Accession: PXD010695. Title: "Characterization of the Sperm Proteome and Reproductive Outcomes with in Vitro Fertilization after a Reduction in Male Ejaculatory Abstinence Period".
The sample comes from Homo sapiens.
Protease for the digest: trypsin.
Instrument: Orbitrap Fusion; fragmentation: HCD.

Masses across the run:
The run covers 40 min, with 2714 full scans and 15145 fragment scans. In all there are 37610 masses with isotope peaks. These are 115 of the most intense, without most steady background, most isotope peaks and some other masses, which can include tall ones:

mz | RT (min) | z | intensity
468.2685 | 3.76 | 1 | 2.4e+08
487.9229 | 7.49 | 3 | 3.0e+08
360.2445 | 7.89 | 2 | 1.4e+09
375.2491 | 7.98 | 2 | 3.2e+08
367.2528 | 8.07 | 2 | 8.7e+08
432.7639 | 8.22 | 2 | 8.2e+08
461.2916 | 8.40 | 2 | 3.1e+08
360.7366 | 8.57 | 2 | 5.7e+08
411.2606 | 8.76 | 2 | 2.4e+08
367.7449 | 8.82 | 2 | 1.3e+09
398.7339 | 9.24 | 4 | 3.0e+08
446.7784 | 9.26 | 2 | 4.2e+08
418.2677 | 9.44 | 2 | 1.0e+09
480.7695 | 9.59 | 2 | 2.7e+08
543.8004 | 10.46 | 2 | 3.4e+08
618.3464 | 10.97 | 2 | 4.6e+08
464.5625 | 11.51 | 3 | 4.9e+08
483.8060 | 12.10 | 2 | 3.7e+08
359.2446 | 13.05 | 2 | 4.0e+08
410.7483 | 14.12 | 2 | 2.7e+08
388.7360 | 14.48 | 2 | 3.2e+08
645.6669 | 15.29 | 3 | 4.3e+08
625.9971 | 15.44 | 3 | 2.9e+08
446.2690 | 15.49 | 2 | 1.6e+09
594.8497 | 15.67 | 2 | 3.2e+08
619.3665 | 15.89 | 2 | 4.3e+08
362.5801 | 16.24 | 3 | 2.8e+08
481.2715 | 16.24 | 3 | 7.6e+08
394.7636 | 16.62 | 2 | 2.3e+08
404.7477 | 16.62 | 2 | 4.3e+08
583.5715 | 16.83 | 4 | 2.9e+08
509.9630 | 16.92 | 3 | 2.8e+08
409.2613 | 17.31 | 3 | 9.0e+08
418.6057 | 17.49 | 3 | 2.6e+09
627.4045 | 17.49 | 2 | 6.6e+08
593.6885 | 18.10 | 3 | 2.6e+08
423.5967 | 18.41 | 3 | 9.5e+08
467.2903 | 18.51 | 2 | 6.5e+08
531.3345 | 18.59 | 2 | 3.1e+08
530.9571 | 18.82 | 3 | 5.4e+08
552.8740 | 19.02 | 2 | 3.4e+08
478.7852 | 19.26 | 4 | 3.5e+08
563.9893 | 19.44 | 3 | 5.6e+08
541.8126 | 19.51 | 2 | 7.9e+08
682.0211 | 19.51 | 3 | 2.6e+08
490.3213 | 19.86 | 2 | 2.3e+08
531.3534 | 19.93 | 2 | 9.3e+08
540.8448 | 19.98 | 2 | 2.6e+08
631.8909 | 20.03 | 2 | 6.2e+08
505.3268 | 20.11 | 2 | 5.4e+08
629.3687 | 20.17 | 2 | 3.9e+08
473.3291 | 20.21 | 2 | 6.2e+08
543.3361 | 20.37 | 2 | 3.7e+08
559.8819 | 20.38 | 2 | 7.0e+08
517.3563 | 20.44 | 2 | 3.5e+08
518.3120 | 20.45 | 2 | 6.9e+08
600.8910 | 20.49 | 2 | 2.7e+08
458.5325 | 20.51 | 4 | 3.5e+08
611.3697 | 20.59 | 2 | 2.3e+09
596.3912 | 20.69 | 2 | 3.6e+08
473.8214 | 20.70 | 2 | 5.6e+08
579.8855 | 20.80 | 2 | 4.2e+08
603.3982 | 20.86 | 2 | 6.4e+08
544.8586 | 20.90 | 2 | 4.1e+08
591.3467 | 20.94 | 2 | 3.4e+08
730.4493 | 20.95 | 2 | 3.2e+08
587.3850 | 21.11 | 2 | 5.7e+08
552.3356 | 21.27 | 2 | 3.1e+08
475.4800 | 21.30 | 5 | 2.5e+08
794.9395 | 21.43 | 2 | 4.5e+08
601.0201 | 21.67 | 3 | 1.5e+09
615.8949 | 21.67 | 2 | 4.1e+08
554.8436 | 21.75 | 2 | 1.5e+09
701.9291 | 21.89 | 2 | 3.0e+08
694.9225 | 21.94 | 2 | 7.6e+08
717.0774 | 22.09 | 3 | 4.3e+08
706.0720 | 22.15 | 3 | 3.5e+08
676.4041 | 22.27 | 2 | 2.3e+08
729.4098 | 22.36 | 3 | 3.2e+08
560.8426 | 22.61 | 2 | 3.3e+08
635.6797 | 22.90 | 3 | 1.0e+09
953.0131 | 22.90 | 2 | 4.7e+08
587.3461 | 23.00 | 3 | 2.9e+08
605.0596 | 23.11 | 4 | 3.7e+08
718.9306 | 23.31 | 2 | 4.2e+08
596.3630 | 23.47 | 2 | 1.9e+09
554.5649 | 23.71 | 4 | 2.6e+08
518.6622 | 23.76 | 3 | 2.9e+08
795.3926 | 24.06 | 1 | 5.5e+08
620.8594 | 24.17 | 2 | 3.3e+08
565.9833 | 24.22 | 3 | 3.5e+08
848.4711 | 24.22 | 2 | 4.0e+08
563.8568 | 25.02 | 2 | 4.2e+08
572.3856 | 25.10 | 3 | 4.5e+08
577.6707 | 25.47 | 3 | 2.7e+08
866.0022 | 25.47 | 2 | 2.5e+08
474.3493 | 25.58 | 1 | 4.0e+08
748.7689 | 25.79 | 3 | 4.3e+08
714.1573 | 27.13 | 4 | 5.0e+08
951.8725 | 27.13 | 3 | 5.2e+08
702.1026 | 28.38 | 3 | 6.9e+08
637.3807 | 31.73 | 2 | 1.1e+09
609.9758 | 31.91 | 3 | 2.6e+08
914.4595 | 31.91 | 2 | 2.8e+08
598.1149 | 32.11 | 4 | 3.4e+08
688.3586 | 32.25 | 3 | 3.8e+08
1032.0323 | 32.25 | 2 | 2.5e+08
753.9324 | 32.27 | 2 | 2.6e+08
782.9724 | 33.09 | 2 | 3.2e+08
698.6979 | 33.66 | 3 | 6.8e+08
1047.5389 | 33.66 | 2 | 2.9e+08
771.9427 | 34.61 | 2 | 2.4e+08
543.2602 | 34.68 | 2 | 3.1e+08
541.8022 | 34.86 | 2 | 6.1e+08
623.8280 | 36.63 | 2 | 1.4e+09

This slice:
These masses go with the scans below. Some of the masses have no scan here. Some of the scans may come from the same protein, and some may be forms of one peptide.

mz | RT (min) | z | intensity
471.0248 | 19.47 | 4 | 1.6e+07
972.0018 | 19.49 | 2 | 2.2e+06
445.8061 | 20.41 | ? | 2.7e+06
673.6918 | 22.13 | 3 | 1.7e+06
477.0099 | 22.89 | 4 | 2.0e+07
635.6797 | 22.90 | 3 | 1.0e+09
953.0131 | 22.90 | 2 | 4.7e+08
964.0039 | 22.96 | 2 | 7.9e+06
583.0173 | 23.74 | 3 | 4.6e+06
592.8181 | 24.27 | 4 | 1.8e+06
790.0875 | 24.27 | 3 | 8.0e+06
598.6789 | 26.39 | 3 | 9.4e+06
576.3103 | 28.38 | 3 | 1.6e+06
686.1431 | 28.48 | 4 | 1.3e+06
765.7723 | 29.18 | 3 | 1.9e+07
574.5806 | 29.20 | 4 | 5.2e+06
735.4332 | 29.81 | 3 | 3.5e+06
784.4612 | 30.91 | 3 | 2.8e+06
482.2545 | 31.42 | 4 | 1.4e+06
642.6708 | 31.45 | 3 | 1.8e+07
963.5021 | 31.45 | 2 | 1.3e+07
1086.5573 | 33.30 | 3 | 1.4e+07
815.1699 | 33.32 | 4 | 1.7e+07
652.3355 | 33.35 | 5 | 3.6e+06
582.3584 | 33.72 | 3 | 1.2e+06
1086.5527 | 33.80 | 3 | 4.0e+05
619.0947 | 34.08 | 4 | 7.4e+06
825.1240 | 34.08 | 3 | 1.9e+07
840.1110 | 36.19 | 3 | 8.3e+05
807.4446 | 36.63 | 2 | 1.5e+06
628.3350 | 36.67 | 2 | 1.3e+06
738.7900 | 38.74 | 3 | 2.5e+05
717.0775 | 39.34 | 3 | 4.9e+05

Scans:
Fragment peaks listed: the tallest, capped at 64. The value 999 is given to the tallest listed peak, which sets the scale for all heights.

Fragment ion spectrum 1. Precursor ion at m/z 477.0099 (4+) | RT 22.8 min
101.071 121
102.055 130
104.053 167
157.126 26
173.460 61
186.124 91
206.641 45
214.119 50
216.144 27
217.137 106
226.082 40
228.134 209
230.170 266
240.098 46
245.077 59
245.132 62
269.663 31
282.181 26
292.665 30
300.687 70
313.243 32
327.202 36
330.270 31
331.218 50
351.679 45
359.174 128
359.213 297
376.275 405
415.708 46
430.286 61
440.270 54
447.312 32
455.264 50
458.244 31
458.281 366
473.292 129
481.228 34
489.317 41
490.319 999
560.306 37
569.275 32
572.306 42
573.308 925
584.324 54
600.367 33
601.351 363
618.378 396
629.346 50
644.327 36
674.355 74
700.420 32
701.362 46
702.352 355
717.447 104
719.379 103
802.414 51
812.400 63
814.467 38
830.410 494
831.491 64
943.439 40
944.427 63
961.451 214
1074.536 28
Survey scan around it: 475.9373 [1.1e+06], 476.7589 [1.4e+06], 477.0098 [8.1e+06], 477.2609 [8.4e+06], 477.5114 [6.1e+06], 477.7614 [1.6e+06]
First choice: [TMT6plex]-EVDEQMLNVQNK[TMT6plex] (99%)
Peak labels: 101.07 [immonium Q], 102.06 [immonium E], 104.05 [immonium M], 186.12 [internal NV-CO], 214.12 [internal NV], 217.14 [internal ML-CO], 228.13 [internal LN], 230.17 [intact tag], 245.08 [internal DE], 245.13 [internal ML], 327.20 [internal LNV], 331.22 [a1], 359.17 [internal MLN], 359.21 [b1], 376.28 [y1], 430.29 [a2], 440.27 [b2-H2O], 455.26 [internal LNVQ], 458.24 [internal MLNV], 458.28 [b2], 473.29 [y2-NH3], 490.32 [y2], 573.31 [b3], 600.37 [y3-H2O], 601.35 [y3-NH3], 618.38 [y3], 674.36 [a4], 700.42 [y4-NH3], 702.35 [b4], 717.45 [y4], 802.41 [a5], 812.40 [b5-H2O], 814.47 [y5-NH3], 830.41 [b5], 831.49 [y5], 943.44 [b6-H2O], 944.43 [b6-NH3], 961.45 [b6], 1074.54 [b7]

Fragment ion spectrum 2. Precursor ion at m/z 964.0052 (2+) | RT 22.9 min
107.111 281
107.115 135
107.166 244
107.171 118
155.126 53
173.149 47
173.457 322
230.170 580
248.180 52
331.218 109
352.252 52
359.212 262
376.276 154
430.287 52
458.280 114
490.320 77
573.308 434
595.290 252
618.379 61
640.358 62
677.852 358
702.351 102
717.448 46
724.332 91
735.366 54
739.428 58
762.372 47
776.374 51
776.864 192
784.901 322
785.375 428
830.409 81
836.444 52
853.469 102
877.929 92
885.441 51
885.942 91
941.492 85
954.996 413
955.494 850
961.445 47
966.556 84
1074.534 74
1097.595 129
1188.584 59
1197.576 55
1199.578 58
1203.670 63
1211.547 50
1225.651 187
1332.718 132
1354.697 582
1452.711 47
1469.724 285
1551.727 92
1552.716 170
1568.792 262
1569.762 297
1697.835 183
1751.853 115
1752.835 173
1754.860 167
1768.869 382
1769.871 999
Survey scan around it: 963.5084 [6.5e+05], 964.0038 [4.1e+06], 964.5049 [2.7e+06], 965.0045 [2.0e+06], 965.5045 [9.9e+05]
First choice: unknown

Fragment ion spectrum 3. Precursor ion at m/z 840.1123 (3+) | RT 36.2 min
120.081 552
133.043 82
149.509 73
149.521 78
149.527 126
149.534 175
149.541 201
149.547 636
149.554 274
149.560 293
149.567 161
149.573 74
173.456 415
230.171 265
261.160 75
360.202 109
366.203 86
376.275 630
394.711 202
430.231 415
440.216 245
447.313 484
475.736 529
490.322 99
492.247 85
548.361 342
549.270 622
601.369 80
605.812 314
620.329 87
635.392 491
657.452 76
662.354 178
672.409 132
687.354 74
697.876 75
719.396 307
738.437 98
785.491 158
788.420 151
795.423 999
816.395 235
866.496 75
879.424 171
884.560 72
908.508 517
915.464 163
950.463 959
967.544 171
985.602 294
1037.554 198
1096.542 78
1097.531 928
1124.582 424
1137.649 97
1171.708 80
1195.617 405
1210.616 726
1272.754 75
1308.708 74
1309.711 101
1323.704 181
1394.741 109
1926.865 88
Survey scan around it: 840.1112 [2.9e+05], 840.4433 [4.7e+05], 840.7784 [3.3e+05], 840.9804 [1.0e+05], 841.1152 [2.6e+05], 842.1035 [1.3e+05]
First choice: [TMT6plex]-TGTMVC[Carbamidomethyl]AFLIASEIC[Carbamidomethyl]STAK[TMT6plex] (99%)
Peak labels: 120.08 [immonium F], 133.04 [immonium C(cam)], 230.17 [intact tag], 261.16 [internal FL], 376.28 [y1], 447.31 [y2], 548.36 [y3], 620.33 [b4], 635.39 [y4], 719.40 [b5], 795.42 [y5], 879.42 [b6], 908.51 [y6], 950.46 [b7], 1037.55 [y7], 1097.53 [b8], 1124.58 [y8], 1195.62 [y9], 1210.62 [b9], 1308.71 [y10], 1309.71 [y10 13C], 1323.70 [b10], 1394.74 [b11]
Likely interfering peptide: [TMT6plex]-VQDDEVGDGTTSVTVLAAELLR [z=3] - 601.37 [y5], 687.35 [b4], 785.49 [y7], 816.40 [b5], 884.56 [y8], 915.46 [b6], 985.60 [y9], 1171.71 [y11], 1272.75 [y12]

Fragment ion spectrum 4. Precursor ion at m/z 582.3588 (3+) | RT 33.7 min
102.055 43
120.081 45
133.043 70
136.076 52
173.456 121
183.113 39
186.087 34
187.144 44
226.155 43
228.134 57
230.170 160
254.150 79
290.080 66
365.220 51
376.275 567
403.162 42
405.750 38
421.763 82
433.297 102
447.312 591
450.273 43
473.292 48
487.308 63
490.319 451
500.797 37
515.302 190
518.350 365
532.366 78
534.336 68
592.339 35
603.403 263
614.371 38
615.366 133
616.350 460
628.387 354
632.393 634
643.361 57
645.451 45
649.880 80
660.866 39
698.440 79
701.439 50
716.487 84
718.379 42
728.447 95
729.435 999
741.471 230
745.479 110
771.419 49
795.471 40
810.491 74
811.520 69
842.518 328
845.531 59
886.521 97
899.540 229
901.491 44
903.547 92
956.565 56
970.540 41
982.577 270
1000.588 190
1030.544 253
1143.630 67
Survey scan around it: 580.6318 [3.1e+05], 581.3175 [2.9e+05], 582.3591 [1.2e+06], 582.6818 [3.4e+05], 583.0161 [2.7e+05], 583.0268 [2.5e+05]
First choice: [TMT6plex]-SLGELIGTLNAAK[TMT6plex] (99%)
Peak labels: 102.06 [immonium E], 186.09 [internal NA], 228.13 [internal LN], 230.17 [intact tag], 376.28 [y1], 447.31 [y2], 487.31 [b3], 518.35 [y3], 615.37 [y4-NH3], 616.35 [b4], 632.39 [y4], 649.88 [y11-NH3^2], 701.44 [a5], 728.45 [y5-NH3], 729.44 [b5], 745.48 [y5], 842.52 [b6], 886.52 [y7-NH3], 899.54 [b7], 903.55 [y7], 982.58 [b8-H2O], 1000.59 [b8]

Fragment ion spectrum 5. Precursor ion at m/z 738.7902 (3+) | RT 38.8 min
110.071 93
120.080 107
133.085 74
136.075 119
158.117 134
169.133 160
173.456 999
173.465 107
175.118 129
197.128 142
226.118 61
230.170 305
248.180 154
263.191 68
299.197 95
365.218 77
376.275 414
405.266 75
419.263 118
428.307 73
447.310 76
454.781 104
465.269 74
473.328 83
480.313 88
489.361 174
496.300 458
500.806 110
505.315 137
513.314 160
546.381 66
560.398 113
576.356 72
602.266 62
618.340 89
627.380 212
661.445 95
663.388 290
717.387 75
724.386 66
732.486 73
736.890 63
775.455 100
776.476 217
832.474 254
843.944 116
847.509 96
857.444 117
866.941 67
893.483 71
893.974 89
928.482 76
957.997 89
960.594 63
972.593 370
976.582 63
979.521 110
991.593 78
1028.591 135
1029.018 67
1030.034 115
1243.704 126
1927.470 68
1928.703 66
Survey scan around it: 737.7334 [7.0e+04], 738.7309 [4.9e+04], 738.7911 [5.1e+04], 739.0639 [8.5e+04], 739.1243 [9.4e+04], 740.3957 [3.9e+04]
First choice: [TMT6plex]-DIFGLGPVLLLDATALK[TMT6plex] (99%)
Peak labels: 120.08 [immonium F], 230.17 [intact tag], 376.28 [y1], 489.36 [y2], 560.40 [y3], 661.45 [y4], 732.49 [y5], 775.46 [b5], 832.47 [b6], 847.51 [y6], 960.59 [y7], 1028.59 [b8]

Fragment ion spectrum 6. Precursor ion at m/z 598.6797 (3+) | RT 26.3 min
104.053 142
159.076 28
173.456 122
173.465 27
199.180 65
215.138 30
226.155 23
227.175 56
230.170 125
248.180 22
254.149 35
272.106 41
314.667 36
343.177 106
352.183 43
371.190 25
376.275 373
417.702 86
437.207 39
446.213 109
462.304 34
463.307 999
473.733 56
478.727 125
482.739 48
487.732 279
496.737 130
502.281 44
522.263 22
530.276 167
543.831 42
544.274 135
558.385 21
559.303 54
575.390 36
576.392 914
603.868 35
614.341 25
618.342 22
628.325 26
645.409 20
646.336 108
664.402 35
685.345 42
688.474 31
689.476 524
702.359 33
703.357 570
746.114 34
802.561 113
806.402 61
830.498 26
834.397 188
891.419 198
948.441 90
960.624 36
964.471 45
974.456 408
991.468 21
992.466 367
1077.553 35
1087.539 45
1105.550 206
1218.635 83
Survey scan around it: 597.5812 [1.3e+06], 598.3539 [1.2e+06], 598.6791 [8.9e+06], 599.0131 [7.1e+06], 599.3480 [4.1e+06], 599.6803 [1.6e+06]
First choice: [TMT6plex]-GGGTGSGMGTLLISK[TMT6plex] (50%); [TMT6plex]-GGGTGSGMGTLLLSK[TMT6plex] (50%)
The sequence fits with Ile and with Leu.
Peak labels (top candidate): 104.05 [immonium M], 159.08 [internal GT], 199.18 [internal LL-CO], 215.14 [internal TL], 227.18 [internal LL], 230.17 [intact tag], 376.28 [y1], 463.31 [y2], 502.28 [b4], 558.39 [y3-H2O], 559.30 [b5], 576.39 [y3], 618.34 [a6], 628.33 [b6-H2O], 646.34 [b6], 685.35 [b7-H2O], 689.48 [y4], 703.36 [b7], 802.56 [y5], 806.40 [a8], 834.40 [b8], 891.42 [b9], 960.62 [y7], 964.47 [a10], 974.46 [b10-H2O], 992.47 [b10], 1077.55 [a11], 1087.54 [b11-H2O], 1105.55 [b11], 1218.64 [b12]

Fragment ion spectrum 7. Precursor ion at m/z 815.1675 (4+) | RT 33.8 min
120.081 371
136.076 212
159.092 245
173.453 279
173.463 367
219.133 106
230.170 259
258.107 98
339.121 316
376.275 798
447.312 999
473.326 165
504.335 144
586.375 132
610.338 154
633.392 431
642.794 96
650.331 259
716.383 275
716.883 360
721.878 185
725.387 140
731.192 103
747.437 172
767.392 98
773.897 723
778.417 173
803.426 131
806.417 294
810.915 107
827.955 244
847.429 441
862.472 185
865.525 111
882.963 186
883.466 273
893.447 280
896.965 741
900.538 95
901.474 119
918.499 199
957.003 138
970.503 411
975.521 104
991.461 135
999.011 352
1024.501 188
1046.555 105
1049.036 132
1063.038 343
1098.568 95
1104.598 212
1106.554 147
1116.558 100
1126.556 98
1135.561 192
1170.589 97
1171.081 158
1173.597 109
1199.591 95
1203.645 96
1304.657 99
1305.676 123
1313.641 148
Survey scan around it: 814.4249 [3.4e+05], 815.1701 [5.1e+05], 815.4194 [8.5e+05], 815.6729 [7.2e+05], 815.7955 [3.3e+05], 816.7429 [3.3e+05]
First choice: [TMT6plex]-SGPFGQIFRPDN[Deamidated]FVFGQSGAGNNWAK[TMT6plex] (95%)
Peak labels: 120.08 [immonium F], 159.09 [immonium W], 230.17 [intact tag], 376.28 [y1], 447.31 [y2], 610.34 [b9^2], 633.39 [y3], 716.38 [b11^2], 716.88 [b11^2 13C], 747.44 [y4], 773.90 [b12^2], 803.43 [b6], 810.92 [parent-NH3^4], 847.43 [b13^2], 896.97 [b14^2], 901.47 [y6-NH3], 918.50 [y6], 970.50 [b15^2], 999.01 [b16^2], 1046.56 [y8], 1063.04 [b17^2], 1106.55 [b18^2], 1116.56 [y9-NH3], 1126.56 [b19-NH3^2], 1170.59 [b20^2], 1171.08 [b20^2 13C]

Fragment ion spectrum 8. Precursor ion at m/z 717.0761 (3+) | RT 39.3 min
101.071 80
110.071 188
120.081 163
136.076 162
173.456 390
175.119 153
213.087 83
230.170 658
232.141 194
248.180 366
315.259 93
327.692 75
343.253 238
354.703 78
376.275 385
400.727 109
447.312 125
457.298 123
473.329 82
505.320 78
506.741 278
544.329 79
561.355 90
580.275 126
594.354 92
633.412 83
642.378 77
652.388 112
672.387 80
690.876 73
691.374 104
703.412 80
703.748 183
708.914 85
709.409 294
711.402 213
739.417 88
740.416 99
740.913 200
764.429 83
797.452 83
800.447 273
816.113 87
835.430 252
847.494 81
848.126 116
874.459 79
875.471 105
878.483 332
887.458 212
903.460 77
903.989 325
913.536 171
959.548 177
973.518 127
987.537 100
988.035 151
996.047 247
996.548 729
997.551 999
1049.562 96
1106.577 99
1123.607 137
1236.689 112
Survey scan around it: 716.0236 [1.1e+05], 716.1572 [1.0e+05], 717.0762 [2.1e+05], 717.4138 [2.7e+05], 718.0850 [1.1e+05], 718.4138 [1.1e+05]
First choice: unknown

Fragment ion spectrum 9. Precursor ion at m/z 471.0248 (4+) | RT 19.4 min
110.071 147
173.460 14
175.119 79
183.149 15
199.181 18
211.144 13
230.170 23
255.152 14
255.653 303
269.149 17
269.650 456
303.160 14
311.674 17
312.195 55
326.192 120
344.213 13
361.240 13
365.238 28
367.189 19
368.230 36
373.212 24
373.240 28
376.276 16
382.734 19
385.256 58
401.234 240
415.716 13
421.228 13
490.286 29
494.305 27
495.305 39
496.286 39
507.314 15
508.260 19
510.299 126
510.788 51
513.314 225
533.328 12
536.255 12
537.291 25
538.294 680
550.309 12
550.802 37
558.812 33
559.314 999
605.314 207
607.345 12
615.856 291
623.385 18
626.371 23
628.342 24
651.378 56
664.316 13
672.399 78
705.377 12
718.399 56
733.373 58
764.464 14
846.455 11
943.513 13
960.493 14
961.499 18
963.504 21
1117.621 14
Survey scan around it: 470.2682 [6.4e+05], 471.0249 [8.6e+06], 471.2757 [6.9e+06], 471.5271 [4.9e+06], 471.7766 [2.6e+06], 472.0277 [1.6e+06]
First choice: [TMT6plex]-AGLIFMPGTIQM[Oxidation]K[TMT6plex] (90%)
Peak labels: 326.19 [y3^2], 376.28 [y1], 382.73 [y4^2], 510.30 [y7^2], 651.38 [y3], 764.46 [y4]

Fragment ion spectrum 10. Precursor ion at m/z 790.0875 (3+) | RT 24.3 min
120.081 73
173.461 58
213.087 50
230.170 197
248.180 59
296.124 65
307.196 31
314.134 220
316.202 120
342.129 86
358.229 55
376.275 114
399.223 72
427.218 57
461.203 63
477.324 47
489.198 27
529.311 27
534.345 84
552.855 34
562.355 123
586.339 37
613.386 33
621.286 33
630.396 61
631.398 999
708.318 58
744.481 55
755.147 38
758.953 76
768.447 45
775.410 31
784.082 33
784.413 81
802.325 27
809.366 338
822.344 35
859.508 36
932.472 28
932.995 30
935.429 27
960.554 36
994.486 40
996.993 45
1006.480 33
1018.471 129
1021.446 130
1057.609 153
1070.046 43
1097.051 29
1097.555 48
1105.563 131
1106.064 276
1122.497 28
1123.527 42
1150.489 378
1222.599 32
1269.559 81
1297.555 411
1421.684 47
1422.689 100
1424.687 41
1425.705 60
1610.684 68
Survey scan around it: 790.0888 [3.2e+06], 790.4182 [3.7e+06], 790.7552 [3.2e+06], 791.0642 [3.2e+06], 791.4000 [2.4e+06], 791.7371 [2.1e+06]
First choice: [TMT6plex]-NC[Carbamidomethyl]TC[Carbamidomethyl]GLAEELEK[TMT6plex]EK[TMT6plex] (90%)
Peak labels: 230.17 [intact tag], 376.28 [y1], 552.86 [y5^2], 784.08 [parent-H2O^3], 784.41 [parent-NH3^3], 822.34 [b5], 932.47 [b12^2], 935.43 [b6], 996.99 [b13^2]

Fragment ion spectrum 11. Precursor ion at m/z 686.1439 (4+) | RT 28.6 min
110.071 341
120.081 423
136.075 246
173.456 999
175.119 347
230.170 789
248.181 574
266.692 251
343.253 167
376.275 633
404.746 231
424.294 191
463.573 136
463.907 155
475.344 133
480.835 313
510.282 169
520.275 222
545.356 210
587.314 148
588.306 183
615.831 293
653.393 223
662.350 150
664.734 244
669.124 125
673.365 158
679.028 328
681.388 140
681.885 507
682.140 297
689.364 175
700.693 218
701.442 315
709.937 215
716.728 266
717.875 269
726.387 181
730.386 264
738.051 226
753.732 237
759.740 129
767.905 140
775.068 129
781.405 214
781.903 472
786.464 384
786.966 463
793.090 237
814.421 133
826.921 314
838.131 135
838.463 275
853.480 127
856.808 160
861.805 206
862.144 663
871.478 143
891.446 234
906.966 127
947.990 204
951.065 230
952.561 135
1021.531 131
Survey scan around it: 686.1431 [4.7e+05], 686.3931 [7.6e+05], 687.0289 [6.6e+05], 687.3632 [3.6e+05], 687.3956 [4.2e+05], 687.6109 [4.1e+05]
First choice: [TMT6plex]-IK[TMT6plex]FLESEIGNNTEFEK[TMT6plex]R (99%)
Peak labels: 120.08 [immonium F], 175.12 [y1], 230.17 [intact tag], 266.69 [y2^2], 343.25 [b1], 404.75 [y4^2], 424.29 [b3^2], 480.84 [b4^2], 545.36 [b5^2], 653.39 [b7^2], 662.35 [y9^2], 681.89 [parent-NH3^4], 682.14 [parent-NH3^4 13C], 709.94 [b8^2], 786.46 [b10-H2O^2], 786.97 [b10-H2O^2 13C], 826.92 [y12^2], 891.45 [y13^2], 947.99 [y14^2], 1021.53 [y15^2]

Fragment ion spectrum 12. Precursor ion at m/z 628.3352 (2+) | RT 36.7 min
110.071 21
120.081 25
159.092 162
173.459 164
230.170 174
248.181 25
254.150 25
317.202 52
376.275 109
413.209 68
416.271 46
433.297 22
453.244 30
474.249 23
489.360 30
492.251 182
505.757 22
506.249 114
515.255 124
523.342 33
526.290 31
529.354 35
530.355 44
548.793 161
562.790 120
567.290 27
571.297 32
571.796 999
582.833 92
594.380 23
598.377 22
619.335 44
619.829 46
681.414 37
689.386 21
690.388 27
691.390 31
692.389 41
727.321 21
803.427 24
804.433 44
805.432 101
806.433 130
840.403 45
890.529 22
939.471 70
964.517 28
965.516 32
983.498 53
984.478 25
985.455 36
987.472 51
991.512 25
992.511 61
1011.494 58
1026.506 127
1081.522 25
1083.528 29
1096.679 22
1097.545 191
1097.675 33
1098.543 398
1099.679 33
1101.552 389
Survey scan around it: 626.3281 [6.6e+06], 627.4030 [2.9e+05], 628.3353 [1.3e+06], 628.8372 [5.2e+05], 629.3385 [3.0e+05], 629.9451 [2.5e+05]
First choice: unassigned

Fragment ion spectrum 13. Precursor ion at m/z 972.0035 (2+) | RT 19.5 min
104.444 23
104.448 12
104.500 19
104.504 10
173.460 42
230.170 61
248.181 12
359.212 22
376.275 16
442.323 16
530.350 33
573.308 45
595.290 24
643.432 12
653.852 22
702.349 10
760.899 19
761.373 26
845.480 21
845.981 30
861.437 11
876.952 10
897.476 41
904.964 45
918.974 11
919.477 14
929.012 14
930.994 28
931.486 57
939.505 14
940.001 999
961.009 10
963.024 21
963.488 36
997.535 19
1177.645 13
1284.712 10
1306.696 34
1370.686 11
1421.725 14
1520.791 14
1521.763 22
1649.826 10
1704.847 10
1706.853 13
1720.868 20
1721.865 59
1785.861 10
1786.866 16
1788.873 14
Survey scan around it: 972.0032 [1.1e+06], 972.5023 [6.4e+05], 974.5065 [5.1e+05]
First choice: none found

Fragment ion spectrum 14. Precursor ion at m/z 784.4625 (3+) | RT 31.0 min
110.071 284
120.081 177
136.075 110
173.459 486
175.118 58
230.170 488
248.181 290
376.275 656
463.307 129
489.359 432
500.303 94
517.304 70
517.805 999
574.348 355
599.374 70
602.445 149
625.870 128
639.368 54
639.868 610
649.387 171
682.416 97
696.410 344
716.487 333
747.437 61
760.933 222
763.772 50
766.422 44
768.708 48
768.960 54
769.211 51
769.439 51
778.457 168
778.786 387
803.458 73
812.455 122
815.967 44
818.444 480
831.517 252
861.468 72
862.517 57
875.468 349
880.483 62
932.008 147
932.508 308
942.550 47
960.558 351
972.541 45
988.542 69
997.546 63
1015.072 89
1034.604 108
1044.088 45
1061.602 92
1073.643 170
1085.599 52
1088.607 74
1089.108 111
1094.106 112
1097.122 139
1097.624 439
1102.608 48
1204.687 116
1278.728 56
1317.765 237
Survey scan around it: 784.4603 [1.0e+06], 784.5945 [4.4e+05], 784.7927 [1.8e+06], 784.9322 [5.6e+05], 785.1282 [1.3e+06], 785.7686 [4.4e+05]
First choice: [TMT6plex]-GFK[TMT6plex]QDLMIEDNLLK[TMT6plex] (99%)
Peak labels: 120.08 [immonium F], 230.17 [intact tag], 376.28 [y1], 489.36 [y2], 517.81 [b5^2], 574.35 [b6^2], 602.45 [y3], 639.87 [b7^2], 696.41 [b8^2], 716.49 [y4], 760.93 [b9^2], 778.46 [parent-H2O^3], 778.79 [parent-NH3^3], 818.44 [b10^2], 831.52 [y5], 875.47 [b11^2], 932.01 [b12^2], 932.51 [b12^2 13C], 942.55 [y6-H2O], 960.56 [y6], 988.54 [b13^2], 1034.60 [b5], 1073.64 [y7], 1204.69 [y8], 1278.73 [b7], 1317.77 [y9]

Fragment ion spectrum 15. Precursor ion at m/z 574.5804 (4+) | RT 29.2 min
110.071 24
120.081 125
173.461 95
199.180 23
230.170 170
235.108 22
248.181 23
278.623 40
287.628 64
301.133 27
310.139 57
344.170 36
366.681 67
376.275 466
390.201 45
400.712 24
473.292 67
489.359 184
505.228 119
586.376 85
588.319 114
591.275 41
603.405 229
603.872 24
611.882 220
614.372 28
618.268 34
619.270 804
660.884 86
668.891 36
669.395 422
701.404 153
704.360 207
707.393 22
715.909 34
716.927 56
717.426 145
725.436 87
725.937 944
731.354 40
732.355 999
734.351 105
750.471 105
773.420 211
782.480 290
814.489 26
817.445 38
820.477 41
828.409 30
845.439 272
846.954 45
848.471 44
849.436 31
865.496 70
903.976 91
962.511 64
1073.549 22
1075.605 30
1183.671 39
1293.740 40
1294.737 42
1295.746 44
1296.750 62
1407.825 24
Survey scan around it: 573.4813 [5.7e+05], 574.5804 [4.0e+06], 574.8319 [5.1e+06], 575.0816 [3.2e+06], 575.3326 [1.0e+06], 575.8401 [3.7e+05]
First choice: [TMT6plex]-C[Carbamidomethyl]DNLLLDK[TMT6plex]DFNIK[TMT6plex] (99%)
Peak labels: 120.08 [immonium F], 230.17 [intact tag], 376.28 [y1], 390.20 [b1], 473.29 [internal DK[TMT6plex]], 489.36 [y2], 505.23 [b2], 586.38 [y3-NH3], 588.32 [internal DK[TMT6plex]D], 591.28 [a3], 603.41 [y3], 611.88 [y6^2], 619.27 [b3], 660.88 [y7-NH3^2], 669.40 [y7^2], 701.40 [internal LDK[TMT6plex]D], 704.36 [a4], 707.39 [b8-NH3^2], 715.91 [b8^2], 716.93 [y8-H2O^2], 717.43 [y8-NH3^2], 725.94 [y8^2], 732.36 [b4], 750.47 [y4], 773.42 [b9^2], 782.48 [y9^2], 817.45 [a5], 828.41 [b5-NH3], 845.44 [b5], 846.95 [b10^2], 848.47 [y5-NH3], 865.50 [y5], 903.98 [b11^2], 1073.55 [b7]

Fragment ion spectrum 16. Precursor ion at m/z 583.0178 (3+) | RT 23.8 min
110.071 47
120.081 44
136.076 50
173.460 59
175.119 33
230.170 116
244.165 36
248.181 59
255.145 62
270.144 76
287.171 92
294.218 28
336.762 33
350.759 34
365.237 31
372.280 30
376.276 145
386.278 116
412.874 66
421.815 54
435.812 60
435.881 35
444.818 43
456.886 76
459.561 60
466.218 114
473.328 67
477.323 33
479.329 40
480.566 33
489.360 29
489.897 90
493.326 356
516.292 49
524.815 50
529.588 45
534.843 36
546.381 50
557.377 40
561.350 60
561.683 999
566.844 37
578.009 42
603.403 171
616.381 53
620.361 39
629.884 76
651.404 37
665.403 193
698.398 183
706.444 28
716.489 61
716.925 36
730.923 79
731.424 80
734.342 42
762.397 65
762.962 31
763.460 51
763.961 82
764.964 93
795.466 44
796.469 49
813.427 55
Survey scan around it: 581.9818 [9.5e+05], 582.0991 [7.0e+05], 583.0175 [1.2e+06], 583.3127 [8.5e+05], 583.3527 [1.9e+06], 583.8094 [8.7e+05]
First choice: [TMT6plex]-K[TMT6plex]LAVN[Deamidated]M[Oxidation]VPFPR (99%)
Peak labels: 120.08 [immonium F], 175.12 [y1], 230.17 [intact tag], 255.15 [y2-NH3], 294.22 [b1^2], 350.76 [b2^2], 386.28 [b3^2], 435.81 [b4^2], 493.33 [b5^2], 516.29 [y4], 561.68 [parent-CH4SO^3], 566.84 [b6^2], 616.38 [b7^2], 698.40 [y6-CH4SO], 762.40 [y6], 813.43 [y7-CH4SO]

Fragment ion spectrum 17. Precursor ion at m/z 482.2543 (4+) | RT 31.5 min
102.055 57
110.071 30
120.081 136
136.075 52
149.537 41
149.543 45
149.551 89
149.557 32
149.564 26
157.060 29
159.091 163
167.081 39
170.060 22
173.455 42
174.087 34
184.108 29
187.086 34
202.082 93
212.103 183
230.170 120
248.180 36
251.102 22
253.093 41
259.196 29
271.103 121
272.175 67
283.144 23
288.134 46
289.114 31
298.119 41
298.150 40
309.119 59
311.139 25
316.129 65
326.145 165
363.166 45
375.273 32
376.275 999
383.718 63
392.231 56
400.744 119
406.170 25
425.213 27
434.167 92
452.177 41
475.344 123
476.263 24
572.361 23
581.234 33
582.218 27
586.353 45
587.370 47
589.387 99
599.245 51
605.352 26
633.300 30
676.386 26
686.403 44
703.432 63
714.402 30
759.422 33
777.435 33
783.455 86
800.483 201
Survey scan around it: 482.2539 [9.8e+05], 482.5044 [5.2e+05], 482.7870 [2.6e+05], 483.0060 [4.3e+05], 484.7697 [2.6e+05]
First choice: NSSYFVEWIPNNVK[TMT6plex] (99%)
Peak labels: 102.06 [immonium E], 120.08 [immonium F], 136.08 [immonium Y], 159.09 [immonium W], 174.09 [a2], 184.11 [internal PN-CO], 202.08 [b2], 212.10 [internal PN], 230.17 [intact tag], 251.10 [internal SY], 271.10 [b3-H2O], 283.14 [internal YF-CO], 288.13 [internal EW-CO], 289.11 [b3], 298.12 [internal EW-H2O], 311.14 [internal YF], 316.13 [internal EW], 326.15 [internal PNN], 376.28 [y1], 392.23 [y5-NH3^2], 400.74 [y5^2], 425.21 [internal PNNV], 434.17 [b4-H2O], 452.18 [b4], 475.34 [y2], 572.36 [y3-NH3], 581.23 [b5-H2O], 582.22 [b5-NH3], 589.39 [y3], 599.25 [b5], 686.40 [y4-NH3], 703.43 [y4], 783.46 [y5-NH3], 800.48 [y5]

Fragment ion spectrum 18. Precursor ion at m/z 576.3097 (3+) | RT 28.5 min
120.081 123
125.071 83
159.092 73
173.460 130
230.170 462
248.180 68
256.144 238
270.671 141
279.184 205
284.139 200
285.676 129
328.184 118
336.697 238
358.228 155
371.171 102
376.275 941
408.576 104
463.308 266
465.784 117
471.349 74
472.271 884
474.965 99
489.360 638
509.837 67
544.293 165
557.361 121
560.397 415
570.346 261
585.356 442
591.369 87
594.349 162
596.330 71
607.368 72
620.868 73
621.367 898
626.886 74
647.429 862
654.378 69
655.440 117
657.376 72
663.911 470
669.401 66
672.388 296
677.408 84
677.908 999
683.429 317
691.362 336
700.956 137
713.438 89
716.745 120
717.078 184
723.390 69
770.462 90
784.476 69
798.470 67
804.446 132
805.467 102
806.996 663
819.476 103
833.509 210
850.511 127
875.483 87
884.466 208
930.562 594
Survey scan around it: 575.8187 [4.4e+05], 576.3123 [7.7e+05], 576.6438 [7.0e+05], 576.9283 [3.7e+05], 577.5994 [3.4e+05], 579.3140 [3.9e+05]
First choice: [TMT6plex]-EANFLAEEMSK[TMT6plex] (90%)
Peak labels: 120.08 [immonium F], 230.17 [intact tag], 376.28 [y1], 463.31 [y2], 544.29 [b3], 594.35 [y3], 691.36 [b4], 723.39 [y4], 804.45 [b5], 875.48 [b6]

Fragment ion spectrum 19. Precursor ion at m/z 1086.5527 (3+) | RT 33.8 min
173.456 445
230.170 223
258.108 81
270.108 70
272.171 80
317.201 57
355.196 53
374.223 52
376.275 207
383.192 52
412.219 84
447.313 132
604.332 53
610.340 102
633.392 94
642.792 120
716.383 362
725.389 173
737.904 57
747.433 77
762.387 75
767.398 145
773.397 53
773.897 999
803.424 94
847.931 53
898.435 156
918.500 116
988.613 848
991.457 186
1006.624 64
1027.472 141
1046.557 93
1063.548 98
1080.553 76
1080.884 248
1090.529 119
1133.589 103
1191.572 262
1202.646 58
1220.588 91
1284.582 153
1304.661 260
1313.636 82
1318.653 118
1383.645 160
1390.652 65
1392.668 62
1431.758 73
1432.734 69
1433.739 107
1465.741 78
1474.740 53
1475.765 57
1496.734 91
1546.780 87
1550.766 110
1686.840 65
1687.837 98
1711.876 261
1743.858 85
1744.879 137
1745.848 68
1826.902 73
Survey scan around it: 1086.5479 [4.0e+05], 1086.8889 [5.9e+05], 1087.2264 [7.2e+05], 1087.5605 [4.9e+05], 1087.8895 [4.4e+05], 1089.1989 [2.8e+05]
The same neutral mass as scan 7, at another charge and at about the same time. Shared peaks include scan 7's b11^2, b12^2, y1, y2, y3, y4, y6 and y8.
First choice: [TMT6plex]-SGPFGQIFRPDN[Deamidated]FVFGQSGAGNNWAK[TMT6plex] (99%)
Peak labels: 230.17 [intact tag], 317.20 [b1], 374.22 [b2], 376.28 [y1], 447.31 [y2], 610.34 [b9^2], 633.39 [y3], 716.38 [b11^2], 747.43 [y4], 773.90 [b12^2], 803.42 [b6], 847.93 [y14-NH3^2], 918.50 [y6], 1046.56 [y8], 1080.55 [parent-H2O^3], 1080.88 [parent-NH3^3], 1133.59 [y9], 1202.65 [b9-NH3], 1431.76 [b11], 1465.74 [y12], 1546.78 [b12], 1711.88 [y14], 1826.90 [y15]

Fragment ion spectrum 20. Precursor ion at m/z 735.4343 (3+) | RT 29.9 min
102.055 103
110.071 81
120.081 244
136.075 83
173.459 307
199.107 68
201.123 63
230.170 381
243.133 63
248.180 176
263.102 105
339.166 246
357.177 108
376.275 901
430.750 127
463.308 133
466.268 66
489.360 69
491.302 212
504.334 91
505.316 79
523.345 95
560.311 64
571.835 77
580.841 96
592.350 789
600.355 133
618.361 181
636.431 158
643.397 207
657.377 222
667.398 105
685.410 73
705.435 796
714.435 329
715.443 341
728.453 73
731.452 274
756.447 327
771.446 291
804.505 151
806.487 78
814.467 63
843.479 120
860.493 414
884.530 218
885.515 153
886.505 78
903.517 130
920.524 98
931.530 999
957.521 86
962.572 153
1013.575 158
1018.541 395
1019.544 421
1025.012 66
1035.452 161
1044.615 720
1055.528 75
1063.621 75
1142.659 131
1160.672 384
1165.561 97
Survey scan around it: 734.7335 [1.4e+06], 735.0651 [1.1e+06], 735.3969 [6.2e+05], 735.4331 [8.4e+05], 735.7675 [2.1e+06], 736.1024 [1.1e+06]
First choice: [TMT6plex]-VTTSLEALPTGTVLTDK[TMT6plex] (99%)
Peak labels: 102.06 [immonium E], 199.11 [internal PT], 201.12 [internal SL], 230.17 [intact tag], 243.13 [internal LE], 357.18 [internal PTGT], 376.28 [y1], 491.30 [y2], 571.84 [y9-H2O^2], 580.84 [y9^2], 592.35 [y3], 600.36 [b4-H2O], 618.36 [b4], 705.44 [y4], 731.45 [b5], 804.51 [y5], 860.49 [b6], 931.53 [b7], 962.57 [y7], 1044.62 [b8], 1063.62 [y8], 1142.66 [y9-H2O], 1160.67 [y9]

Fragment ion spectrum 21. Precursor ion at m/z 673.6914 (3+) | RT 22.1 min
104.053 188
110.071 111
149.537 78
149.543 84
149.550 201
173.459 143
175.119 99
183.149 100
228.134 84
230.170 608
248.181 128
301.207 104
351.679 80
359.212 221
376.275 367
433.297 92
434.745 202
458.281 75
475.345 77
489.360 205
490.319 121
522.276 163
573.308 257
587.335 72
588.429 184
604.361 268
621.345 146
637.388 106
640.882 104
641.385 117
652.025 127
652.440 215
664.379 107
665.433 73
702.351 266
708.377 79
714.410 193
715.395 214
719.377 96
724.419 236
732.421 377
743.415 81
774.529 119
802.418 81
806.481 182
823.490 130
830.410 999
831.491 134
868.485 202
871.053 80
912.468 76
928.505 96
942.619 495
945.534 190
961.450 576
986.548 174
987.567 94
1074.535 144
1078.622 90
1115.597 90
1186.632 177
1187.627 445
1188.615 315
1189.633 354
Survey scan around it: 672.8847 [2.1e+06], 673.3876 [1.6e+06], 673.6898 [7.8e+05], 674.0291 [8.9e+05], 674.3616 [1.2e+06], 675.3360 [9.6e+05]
Relative to scan 1, this peptide measures about 114.04 Da heavier. Shared peaks include that scan's b1, b2, b3, b4, b5, b6 and b7. Shifted by that mass: scan 1's y1 to 490.32 (y2 here), y2 to 604.36 (y3 here), y3 to 732.42 (y4 here), y4 to 831.49 (y5 here), y5 to 945.53 (y6 here).
First choice: [TMT6plex]-EVDEQMLNVQNK[TMT6plex]N (99%)
Peak labels: 104.05 [immonium M], 230.17 [intact tag], 359.21 [b1], 458.28 [b2], 490.32 [y2], 573.31 [b3], 587.34 [y3-NH3], 604.36 [y3], 702.35 [b4], 714.41 [y4-H2O], 715.40 [y4-NH3], 732.42 [y4], 802.42 [a5], 830.41 [b5], 831.49 [y5], 928.51 [y6-NH3], 945.53 [y6], 961.45 [b6], 1074.54 [b7]

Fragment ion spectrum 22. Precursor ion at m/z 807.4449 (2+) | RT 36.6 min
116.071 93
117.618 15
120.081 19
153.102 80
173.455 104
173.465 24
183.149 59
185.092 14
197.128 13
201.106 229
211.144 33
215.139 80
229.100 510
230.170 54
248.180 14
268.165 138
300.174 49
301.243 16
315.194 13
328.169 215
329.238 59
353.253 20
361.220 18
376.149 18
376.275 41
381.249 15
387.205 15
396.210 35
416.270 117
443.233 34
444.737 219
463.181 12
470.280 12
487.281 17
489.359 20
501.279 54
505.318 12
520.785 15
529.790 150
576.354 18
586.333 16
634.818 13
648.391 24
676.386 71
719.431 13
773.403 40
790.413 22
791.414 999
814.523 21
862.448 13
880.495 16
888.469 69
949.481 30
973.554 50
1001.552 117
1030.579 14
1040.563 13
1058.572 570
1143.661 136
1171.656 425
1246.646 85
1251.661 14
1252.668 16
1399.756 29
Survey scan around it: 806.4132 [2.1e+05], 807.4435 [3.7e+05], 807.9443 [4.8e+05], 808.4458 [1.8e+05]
First choice: [TMT6plex]-VSPYDPIGLPMVP (99%)
Peak labels: 116.07 [y1], 183.15 [internal PI-CO], 185.09 [internal SP], 197.13 [y2-H2O], 201.11 [internal PM-CO], 211.14 [internal PI], 215.14 [y2], 229.10 [internal PM], 230.17 [intact tag], 268.17 [internal PIG], 301.24 [a1], 328.17 [y3-H2O], 329.24 [b1], 376.15 [internal PYD], 381.25 [internal PIGL], 416.27 [b2], 443.23 [y4], 463.18 [internal SPYD], 648.39 [a4], 676.39 [b4], 773.40 [b5-H2O], 791.41 [b5], 888.47 [b6], 973.55 [a7], 1001.55 [b7], 1030.58 [a8], 1040.56 [b8-H2O], 1058.57 [b8], 1143.66 [a9], 1171.66 [b9], 1399.76 [b11]

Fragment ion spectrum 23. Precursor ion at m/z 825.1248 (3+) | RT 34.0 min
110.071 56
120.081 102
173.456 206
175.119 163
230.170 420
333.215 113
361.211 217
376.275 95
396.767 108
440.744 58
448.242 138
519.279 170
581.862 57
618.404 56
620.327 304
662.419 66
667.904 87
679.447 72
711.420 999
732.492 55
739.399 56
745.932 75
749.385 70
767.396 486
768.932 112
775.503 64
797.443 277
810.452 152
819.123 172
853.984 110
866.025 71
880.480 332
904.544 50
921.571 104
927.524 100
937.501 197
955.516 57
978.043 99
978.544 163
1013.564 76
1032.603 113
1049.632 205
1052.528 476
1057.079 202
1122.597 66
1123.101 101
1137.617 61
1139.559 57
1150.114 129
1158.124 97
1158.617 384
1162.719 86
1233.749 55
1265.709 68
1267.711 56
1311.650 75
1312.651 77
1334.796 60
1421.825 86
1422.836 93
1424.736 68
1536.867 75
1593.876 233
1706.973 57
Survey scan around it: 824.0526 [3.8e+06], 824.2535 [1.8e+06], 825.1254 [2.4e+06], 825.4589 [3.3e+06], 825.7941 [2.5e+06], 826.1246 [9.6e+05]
First choice: [TMT6plex]-MSATFIGN[Deamidated]STAIQELFK[TMT6plex]R (99%)
Peak labels: 120.08 [immonium F], 175.12 [y1], 230.17 [intact tag], 333.22 [a1], 361.21 [b1], 396.77 [y4^2], 448.24 [b2], 519.28 [b3], 581.86 [y7^2], 620.33 [b4], 662.42 [y3-NH3], 667.90 [y9^2], 679.45 [y3], 711.42 [y10^2], 739.40 [a5], 749.39 [b5-H2O], 767.40 [b5], 768.93 [y11^2], 775.50 [y4-NH3], 797.44 [y12^2], 819.12 [parent-H2O^3], 853.98 [y13^2], 880.48 [b6], 904.54 [y5-NH3], 921.57 [y5], 927.52 [y14^2], 937.50 [b7], 978.04 [y15^2], 978.54 [y15^2 13C], 1013.56 [y16^2], 1032.60 [y6-NH3], 1049.63 [y6], 1052.53 [b8], 1057.08 [y17^2], 1139.56 [b9], 1150.11 [b17^2], 1162.72 [y7], 1233.75 [y8], 1311.65 [b11], 1312.65 [b11 13C], 1334.80 [y9], 1421.83 [y10], 1422.84 [y10 13C], 1424.74 [b12], 1536.87 [y11], 1593.88 [y12], 1706.97 [y13]

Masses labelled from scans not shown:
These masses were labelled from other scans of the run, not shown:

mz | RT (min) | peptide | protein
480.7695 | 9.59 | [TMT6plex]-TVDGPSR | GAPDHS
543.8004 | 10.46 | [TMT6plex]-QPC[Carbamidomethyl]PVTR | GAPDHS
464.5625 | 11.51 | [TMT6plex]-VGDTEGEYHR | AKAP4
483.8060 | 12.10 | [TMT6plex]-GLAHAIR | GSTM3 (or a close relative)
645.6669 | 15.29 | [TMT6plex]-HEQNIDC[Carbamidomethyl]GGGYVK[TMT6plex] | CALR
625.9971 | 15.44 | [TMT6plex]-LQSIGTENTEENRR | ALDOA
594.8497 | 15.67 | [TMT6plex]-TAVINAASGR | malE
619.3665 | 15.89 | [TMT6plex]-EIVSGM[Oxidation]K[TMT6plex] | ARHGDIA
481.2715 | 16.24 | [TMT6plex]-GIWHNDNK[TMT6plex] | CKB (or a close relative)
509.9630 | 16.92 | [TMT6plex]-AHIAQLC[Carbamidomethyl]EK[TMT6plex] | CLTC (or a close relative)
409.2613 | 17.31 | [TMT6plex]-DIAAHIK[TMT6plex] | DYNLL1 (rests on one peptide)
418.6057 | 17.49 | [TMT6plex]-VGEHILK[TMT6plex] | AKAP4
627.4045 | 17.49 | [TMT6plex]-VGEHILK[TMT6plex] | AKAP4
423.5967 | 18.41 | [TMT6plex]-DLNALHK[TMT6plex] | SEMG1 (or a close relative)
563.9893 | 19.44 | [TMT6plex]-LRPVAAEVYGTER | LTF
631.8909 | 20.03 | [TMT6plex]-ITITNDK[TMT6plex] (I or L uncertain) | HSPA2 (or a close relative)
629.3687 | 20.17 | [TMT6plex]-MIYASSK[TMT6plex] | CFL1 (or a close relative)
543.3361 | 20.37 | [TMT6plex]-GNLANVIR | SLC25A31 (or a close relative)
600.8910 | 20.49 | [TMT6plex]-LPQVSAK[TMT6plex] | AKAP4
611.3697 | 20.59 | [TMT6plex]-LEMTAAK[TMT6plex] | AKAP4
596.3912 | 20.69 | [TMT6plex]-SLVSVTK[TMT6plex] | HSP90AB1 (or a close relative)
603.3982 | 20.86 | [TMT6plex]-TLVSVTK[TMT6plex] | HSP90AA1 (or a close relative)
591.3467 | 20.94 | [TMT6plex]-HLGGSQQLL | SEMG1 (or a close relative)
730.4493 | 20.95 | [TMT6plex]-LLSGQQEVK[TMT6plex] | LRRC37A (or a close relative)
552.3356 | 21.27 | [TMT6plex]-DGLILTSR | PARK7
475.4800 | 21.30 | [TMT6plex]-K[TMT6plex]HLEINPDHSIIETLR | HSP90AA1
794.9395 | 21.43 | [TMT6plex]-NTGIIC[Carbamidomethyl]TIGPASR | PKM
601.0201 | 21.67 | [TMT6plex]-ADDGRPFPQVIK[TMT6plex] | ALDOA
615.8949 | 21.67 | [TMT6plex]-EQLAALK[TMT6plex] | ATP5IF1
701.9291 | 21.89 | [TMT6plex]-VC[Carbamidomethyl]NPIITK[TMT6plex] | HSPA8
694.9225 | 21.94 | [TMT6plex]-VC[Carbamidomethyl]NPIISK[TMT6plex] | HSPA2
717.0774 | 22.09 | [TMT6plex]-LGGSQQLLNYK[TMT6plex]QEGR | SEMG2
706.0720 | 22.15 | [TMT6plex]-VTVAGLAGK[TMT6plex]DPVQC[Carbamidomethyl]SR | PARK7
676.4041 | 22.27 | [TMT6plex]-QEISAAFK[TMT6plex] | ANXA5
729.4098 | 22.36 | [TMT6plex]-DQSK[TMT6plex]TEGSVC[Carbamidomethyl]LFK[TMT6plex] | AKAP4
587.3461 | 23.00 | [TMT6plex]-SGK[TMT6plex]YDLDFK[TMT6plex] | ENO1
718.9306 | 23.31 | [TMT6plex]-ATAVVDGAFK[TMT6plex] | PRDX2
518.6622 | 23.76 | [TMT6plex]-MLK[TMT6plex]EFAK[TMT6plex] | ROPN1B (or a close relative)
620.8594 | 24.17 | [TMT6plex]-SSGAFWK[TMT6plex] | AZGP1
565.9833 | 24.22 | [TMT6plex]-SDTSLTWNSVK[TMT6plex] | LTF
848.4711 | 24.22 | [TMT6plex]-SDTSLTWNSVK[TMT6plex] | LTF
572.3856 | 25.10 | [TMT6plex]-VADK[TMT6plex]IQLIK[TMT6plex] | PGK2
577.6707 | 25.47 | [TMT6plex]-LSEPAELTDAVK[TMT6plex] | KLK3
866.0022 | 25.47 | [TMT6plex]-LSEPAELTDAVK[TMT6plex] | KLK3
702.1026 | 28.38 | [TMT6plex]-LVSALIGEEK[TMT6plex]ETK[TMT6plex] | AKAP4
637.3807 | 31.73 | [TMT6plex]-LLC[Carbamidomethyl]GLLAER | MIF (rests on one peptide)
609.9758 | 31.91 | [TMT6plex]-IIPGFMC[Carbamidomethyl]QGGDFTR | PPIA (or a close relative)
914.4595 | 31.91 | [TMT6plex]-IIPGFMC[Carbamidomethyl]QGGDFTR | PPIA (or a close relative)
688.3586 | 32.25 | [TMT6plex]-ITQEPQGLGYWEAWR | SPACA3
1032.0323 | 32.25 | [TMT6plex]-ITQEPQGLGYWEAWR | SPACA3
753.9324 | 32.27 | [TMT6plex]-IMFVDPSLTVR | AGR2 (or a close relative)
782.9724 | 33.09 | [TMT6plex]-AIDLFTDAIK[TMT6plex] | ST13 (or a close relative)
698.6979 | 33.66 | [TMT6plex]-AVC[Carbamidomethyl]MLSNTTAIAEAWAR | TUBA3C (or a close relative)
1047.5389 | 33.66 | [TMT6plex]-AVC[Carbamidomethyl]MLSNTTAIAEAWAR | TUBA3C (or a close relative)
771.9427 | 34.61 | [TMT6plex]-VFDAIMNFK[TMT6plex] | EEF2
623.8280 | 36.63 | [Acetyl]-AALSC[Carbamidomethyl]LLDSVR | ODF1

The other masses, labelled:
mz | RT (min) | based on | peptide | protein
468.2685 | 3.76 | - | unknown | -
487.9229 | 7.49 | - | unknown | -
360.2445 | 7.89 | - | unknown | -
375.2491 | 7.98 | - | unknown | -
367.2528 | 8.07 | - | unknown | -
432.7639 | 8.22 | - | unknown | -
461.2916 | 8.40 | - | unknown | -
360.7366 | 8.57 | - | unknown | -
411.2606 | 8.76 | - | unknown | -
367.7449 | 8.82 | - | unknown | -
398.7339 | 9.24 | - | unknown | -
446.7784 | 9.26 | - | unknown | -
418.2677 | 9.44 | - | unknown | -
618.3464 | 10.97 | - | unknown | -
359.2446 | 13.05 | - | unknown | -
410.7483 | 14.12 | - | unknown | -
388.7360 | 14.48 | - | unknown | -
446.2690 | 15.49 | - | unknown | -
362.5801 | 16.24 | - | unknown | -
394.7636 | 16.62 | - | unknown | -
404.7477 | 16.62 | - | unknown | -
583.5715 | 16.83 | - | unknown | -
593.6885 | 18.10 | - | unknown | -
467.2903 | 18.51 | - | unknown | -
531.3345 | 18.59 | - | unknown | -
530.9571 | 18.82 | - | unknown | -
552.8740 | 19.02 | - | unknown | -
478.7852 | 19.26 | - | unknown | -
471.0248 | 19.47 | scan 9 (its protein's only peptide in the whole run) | [TMT6plex]-AGLIFMPGTIQM[Oxidation]K[TMT6plex] | ACSM2A (or a close relative) (rests on one peptide)
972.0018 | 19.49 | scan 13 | unknown | -
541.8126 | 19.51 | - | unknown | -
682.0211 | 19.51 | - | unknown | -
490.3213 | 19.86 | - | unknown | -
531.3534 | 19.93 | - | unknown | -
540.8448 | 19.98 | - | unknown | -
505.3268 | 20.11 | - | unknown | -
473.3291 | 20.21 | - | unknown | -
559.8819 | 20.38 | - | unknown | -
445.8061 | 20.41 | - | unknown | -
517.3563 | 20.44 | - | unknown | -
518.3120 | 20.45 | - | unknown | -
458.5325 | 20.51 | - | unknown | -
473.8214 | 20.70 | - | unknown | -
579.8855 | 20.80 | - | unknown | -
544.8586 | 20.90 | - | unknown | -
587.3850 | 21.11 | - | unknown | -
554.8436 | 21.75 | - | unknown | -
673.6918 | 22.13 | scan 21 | [TMT6plex]-EVDEQMLNVQNK[TMT6plex]N | TUBB4B (or a close relative)
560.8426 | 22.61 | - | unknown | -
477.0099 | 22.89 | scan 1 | [TMT6plex]-EVDEQMLNVQNK[TMT6plex] | TUBB4B (or a close relative)
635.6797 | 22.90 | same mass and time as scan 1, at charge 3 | [TMT6plex]-EVDEQMLNVQNK[TMT6plex] | TUBB4B (or a close relative)
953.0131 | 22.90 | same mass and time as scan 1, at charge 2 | [TMT6plex]-EVDEQMLNVQNK[TMT6plex] | TUBB4B (or a close relative)
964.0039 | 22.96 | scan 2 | unknown | -
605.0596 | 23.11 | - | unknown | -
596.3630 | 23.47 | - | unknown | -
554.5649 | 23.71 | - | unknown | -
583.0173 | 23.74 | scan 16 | [TMT6plex]-K[TMT6plex]LAVN[Deamidated]M[Oxidation]VPFPR | TUBB4B (or a close relative)
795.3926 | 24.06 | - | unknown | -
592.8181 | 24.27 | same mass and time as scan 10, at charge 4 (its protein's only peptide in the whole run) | [TMT6plex]-NC[Carbamidomethyl]TC[Carbamidomethyl]GLAEELEK[TMT6plex]EK[TMT6plex] | CIAPIN1 (rests on one peptide)
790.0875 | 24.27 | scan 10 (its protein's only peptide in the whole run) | [TMT6plex]-NC[Carbamidomethyl]TC[Carbamidomethyl]GLAEELEK[TMT6plex]EK[TMT6plex] | CIAPIN1 (rests on one peptide)
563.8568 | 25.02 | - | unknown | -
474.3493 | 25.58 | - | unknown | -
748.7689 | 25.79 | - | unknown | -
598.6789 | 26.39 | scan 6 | [TMT6plex]-GGGTGSGMGTLLISK[TMT6plex] (I or L uncertain) | TUBB4B (or a close relative)
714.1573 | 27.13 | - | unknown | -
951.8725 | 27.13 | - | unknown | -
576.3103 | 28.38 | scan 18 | [TMT6plex]-EANFLAEEMSK[TMT6plex] | KIF13A
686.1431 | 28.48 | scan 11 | [TMT6plex]-IK[TMT6plex]FLESEIGNNTEFEK[TMT6plex]R | CCDC39
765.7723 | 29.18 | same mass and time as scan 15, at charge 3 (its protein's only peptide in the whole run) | [TMT6plex]-C[Carbamidomethyl]DNLLLDK[TMT6plex]DFNIK[TMT6plex] | TSSK1B (rests on one peptide)
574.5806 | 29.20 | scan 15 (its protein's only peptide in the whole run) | [TMT6plex]-C[Carbamidomethyl]DNLLLDK[TMT6plex]DFNIK[TMT6plex] | TSSK1B (rests on one peptide)
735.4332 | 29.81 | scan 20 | [TMT6plex]-VTTSLEALPTGTVLTDK[TMT6plex] | VRK3
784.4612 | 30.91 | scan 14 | [TMT6plex]-GFK[TMT6plex]QDLMIEDNLLK[TMT6plex] | CCDC39
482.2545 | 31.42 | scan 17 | NSSYFVEWIPNNVK[TMT6plex] | TUBB4B (or a close relative)
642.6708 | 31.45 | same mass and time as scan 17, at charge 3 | NSSYFVEWIPNNVK[TMT6plex] | TUBB4B (or a close relative)
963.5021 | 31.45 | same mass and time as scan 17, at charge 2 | NSSYFVEWIPNNVK[TMT6plex] | TUBB4B (or a close relative)
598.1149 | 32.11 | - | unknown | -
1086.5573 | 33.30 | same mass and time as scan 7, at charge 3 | [TMT6plex]-SGPFGQIFRPDN[Deamidated]FVFGQSGAGNNWAK[TMT6plex] | TUBB4B (or a close relative)
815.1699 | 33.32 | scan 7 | [TMT6plex]-SGPFGQIFRPDN[Deamidated]FVFGQSGAGNNWAK[TMT6plex] | TUBB4B (or a close relative)
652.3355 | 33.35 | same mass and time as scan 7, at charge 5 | [TMT6plex]-SGPFGQIFRPDN[Deamidated]FVFGQSGAGNNWAK[TMT6plex] | TUBB4B (or a close relative)
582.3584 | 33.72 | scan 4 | [TMT6plex]-SLGELIGTLNAAK[TMT6plex] | TPI1
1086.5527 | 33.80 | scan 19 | [TMT6plex]-SGPFGQIFRPDN[Deamidated]FVFGQSGAGNNWAK[TMT6plex] | TUBB4B (or a close relative)
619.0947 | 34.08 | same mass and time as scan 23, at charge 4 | [TMT6plex]-MSATFIGN[Deamidated]STAIQELFK[TMT6plex]R | TUBB4B (or a close relative)
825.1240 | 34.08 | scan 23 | [TMT6plex]-MSATFIGN[Deamidated]STAIQELFK[TMT6plex]R | TUBB4B (or a close relative)
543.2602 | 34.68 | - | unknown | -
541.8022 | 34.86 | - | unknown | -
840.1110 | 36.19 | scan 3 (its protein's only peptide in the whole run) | [TMT6plex]-TGTMVC[Carbamidomethyl]AFLIASEIC[Carbamidomethyl]STAK[TMT6plex] | TPTE (rests on one peptide)
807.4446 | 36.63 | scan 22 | [TMT6plex]-VSPYDPIGLPMVP | VRK3
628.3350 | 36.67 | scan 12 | unknown | -
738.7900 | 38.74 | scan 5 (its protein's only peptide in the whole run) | [TMT6plex]-DIFGLGPVLLLDATALK[TMT6plex] | IFRD2 (rests on one peptide)
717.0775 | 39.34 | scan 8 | unknown | -

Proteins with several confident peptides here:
- Scans 1, 6, 7, 16, 17, 19, 21 and 23: 7 peptides of Tubulin beta-4B chain (TUBB4B, P68371). These scans cover residues 78-103, 140-154, 252-262, 325-350 and 363-380 of its 445 residues. Each could also come from a close relative.
- Scans 11 and 14: 2 peptides of Coiled-coil domain-containing protein 39 (CCDC39, Q9UFE4). These scans cover residues 266-282 and 552-565 of its 941 residues.
- Scans 20 and 22: 2 peptides of Serine/threonine-protein kinase VRK3 (VRK3, Q8IV63). These scans cover residues 145-161 and 462-474 of its 474 residues.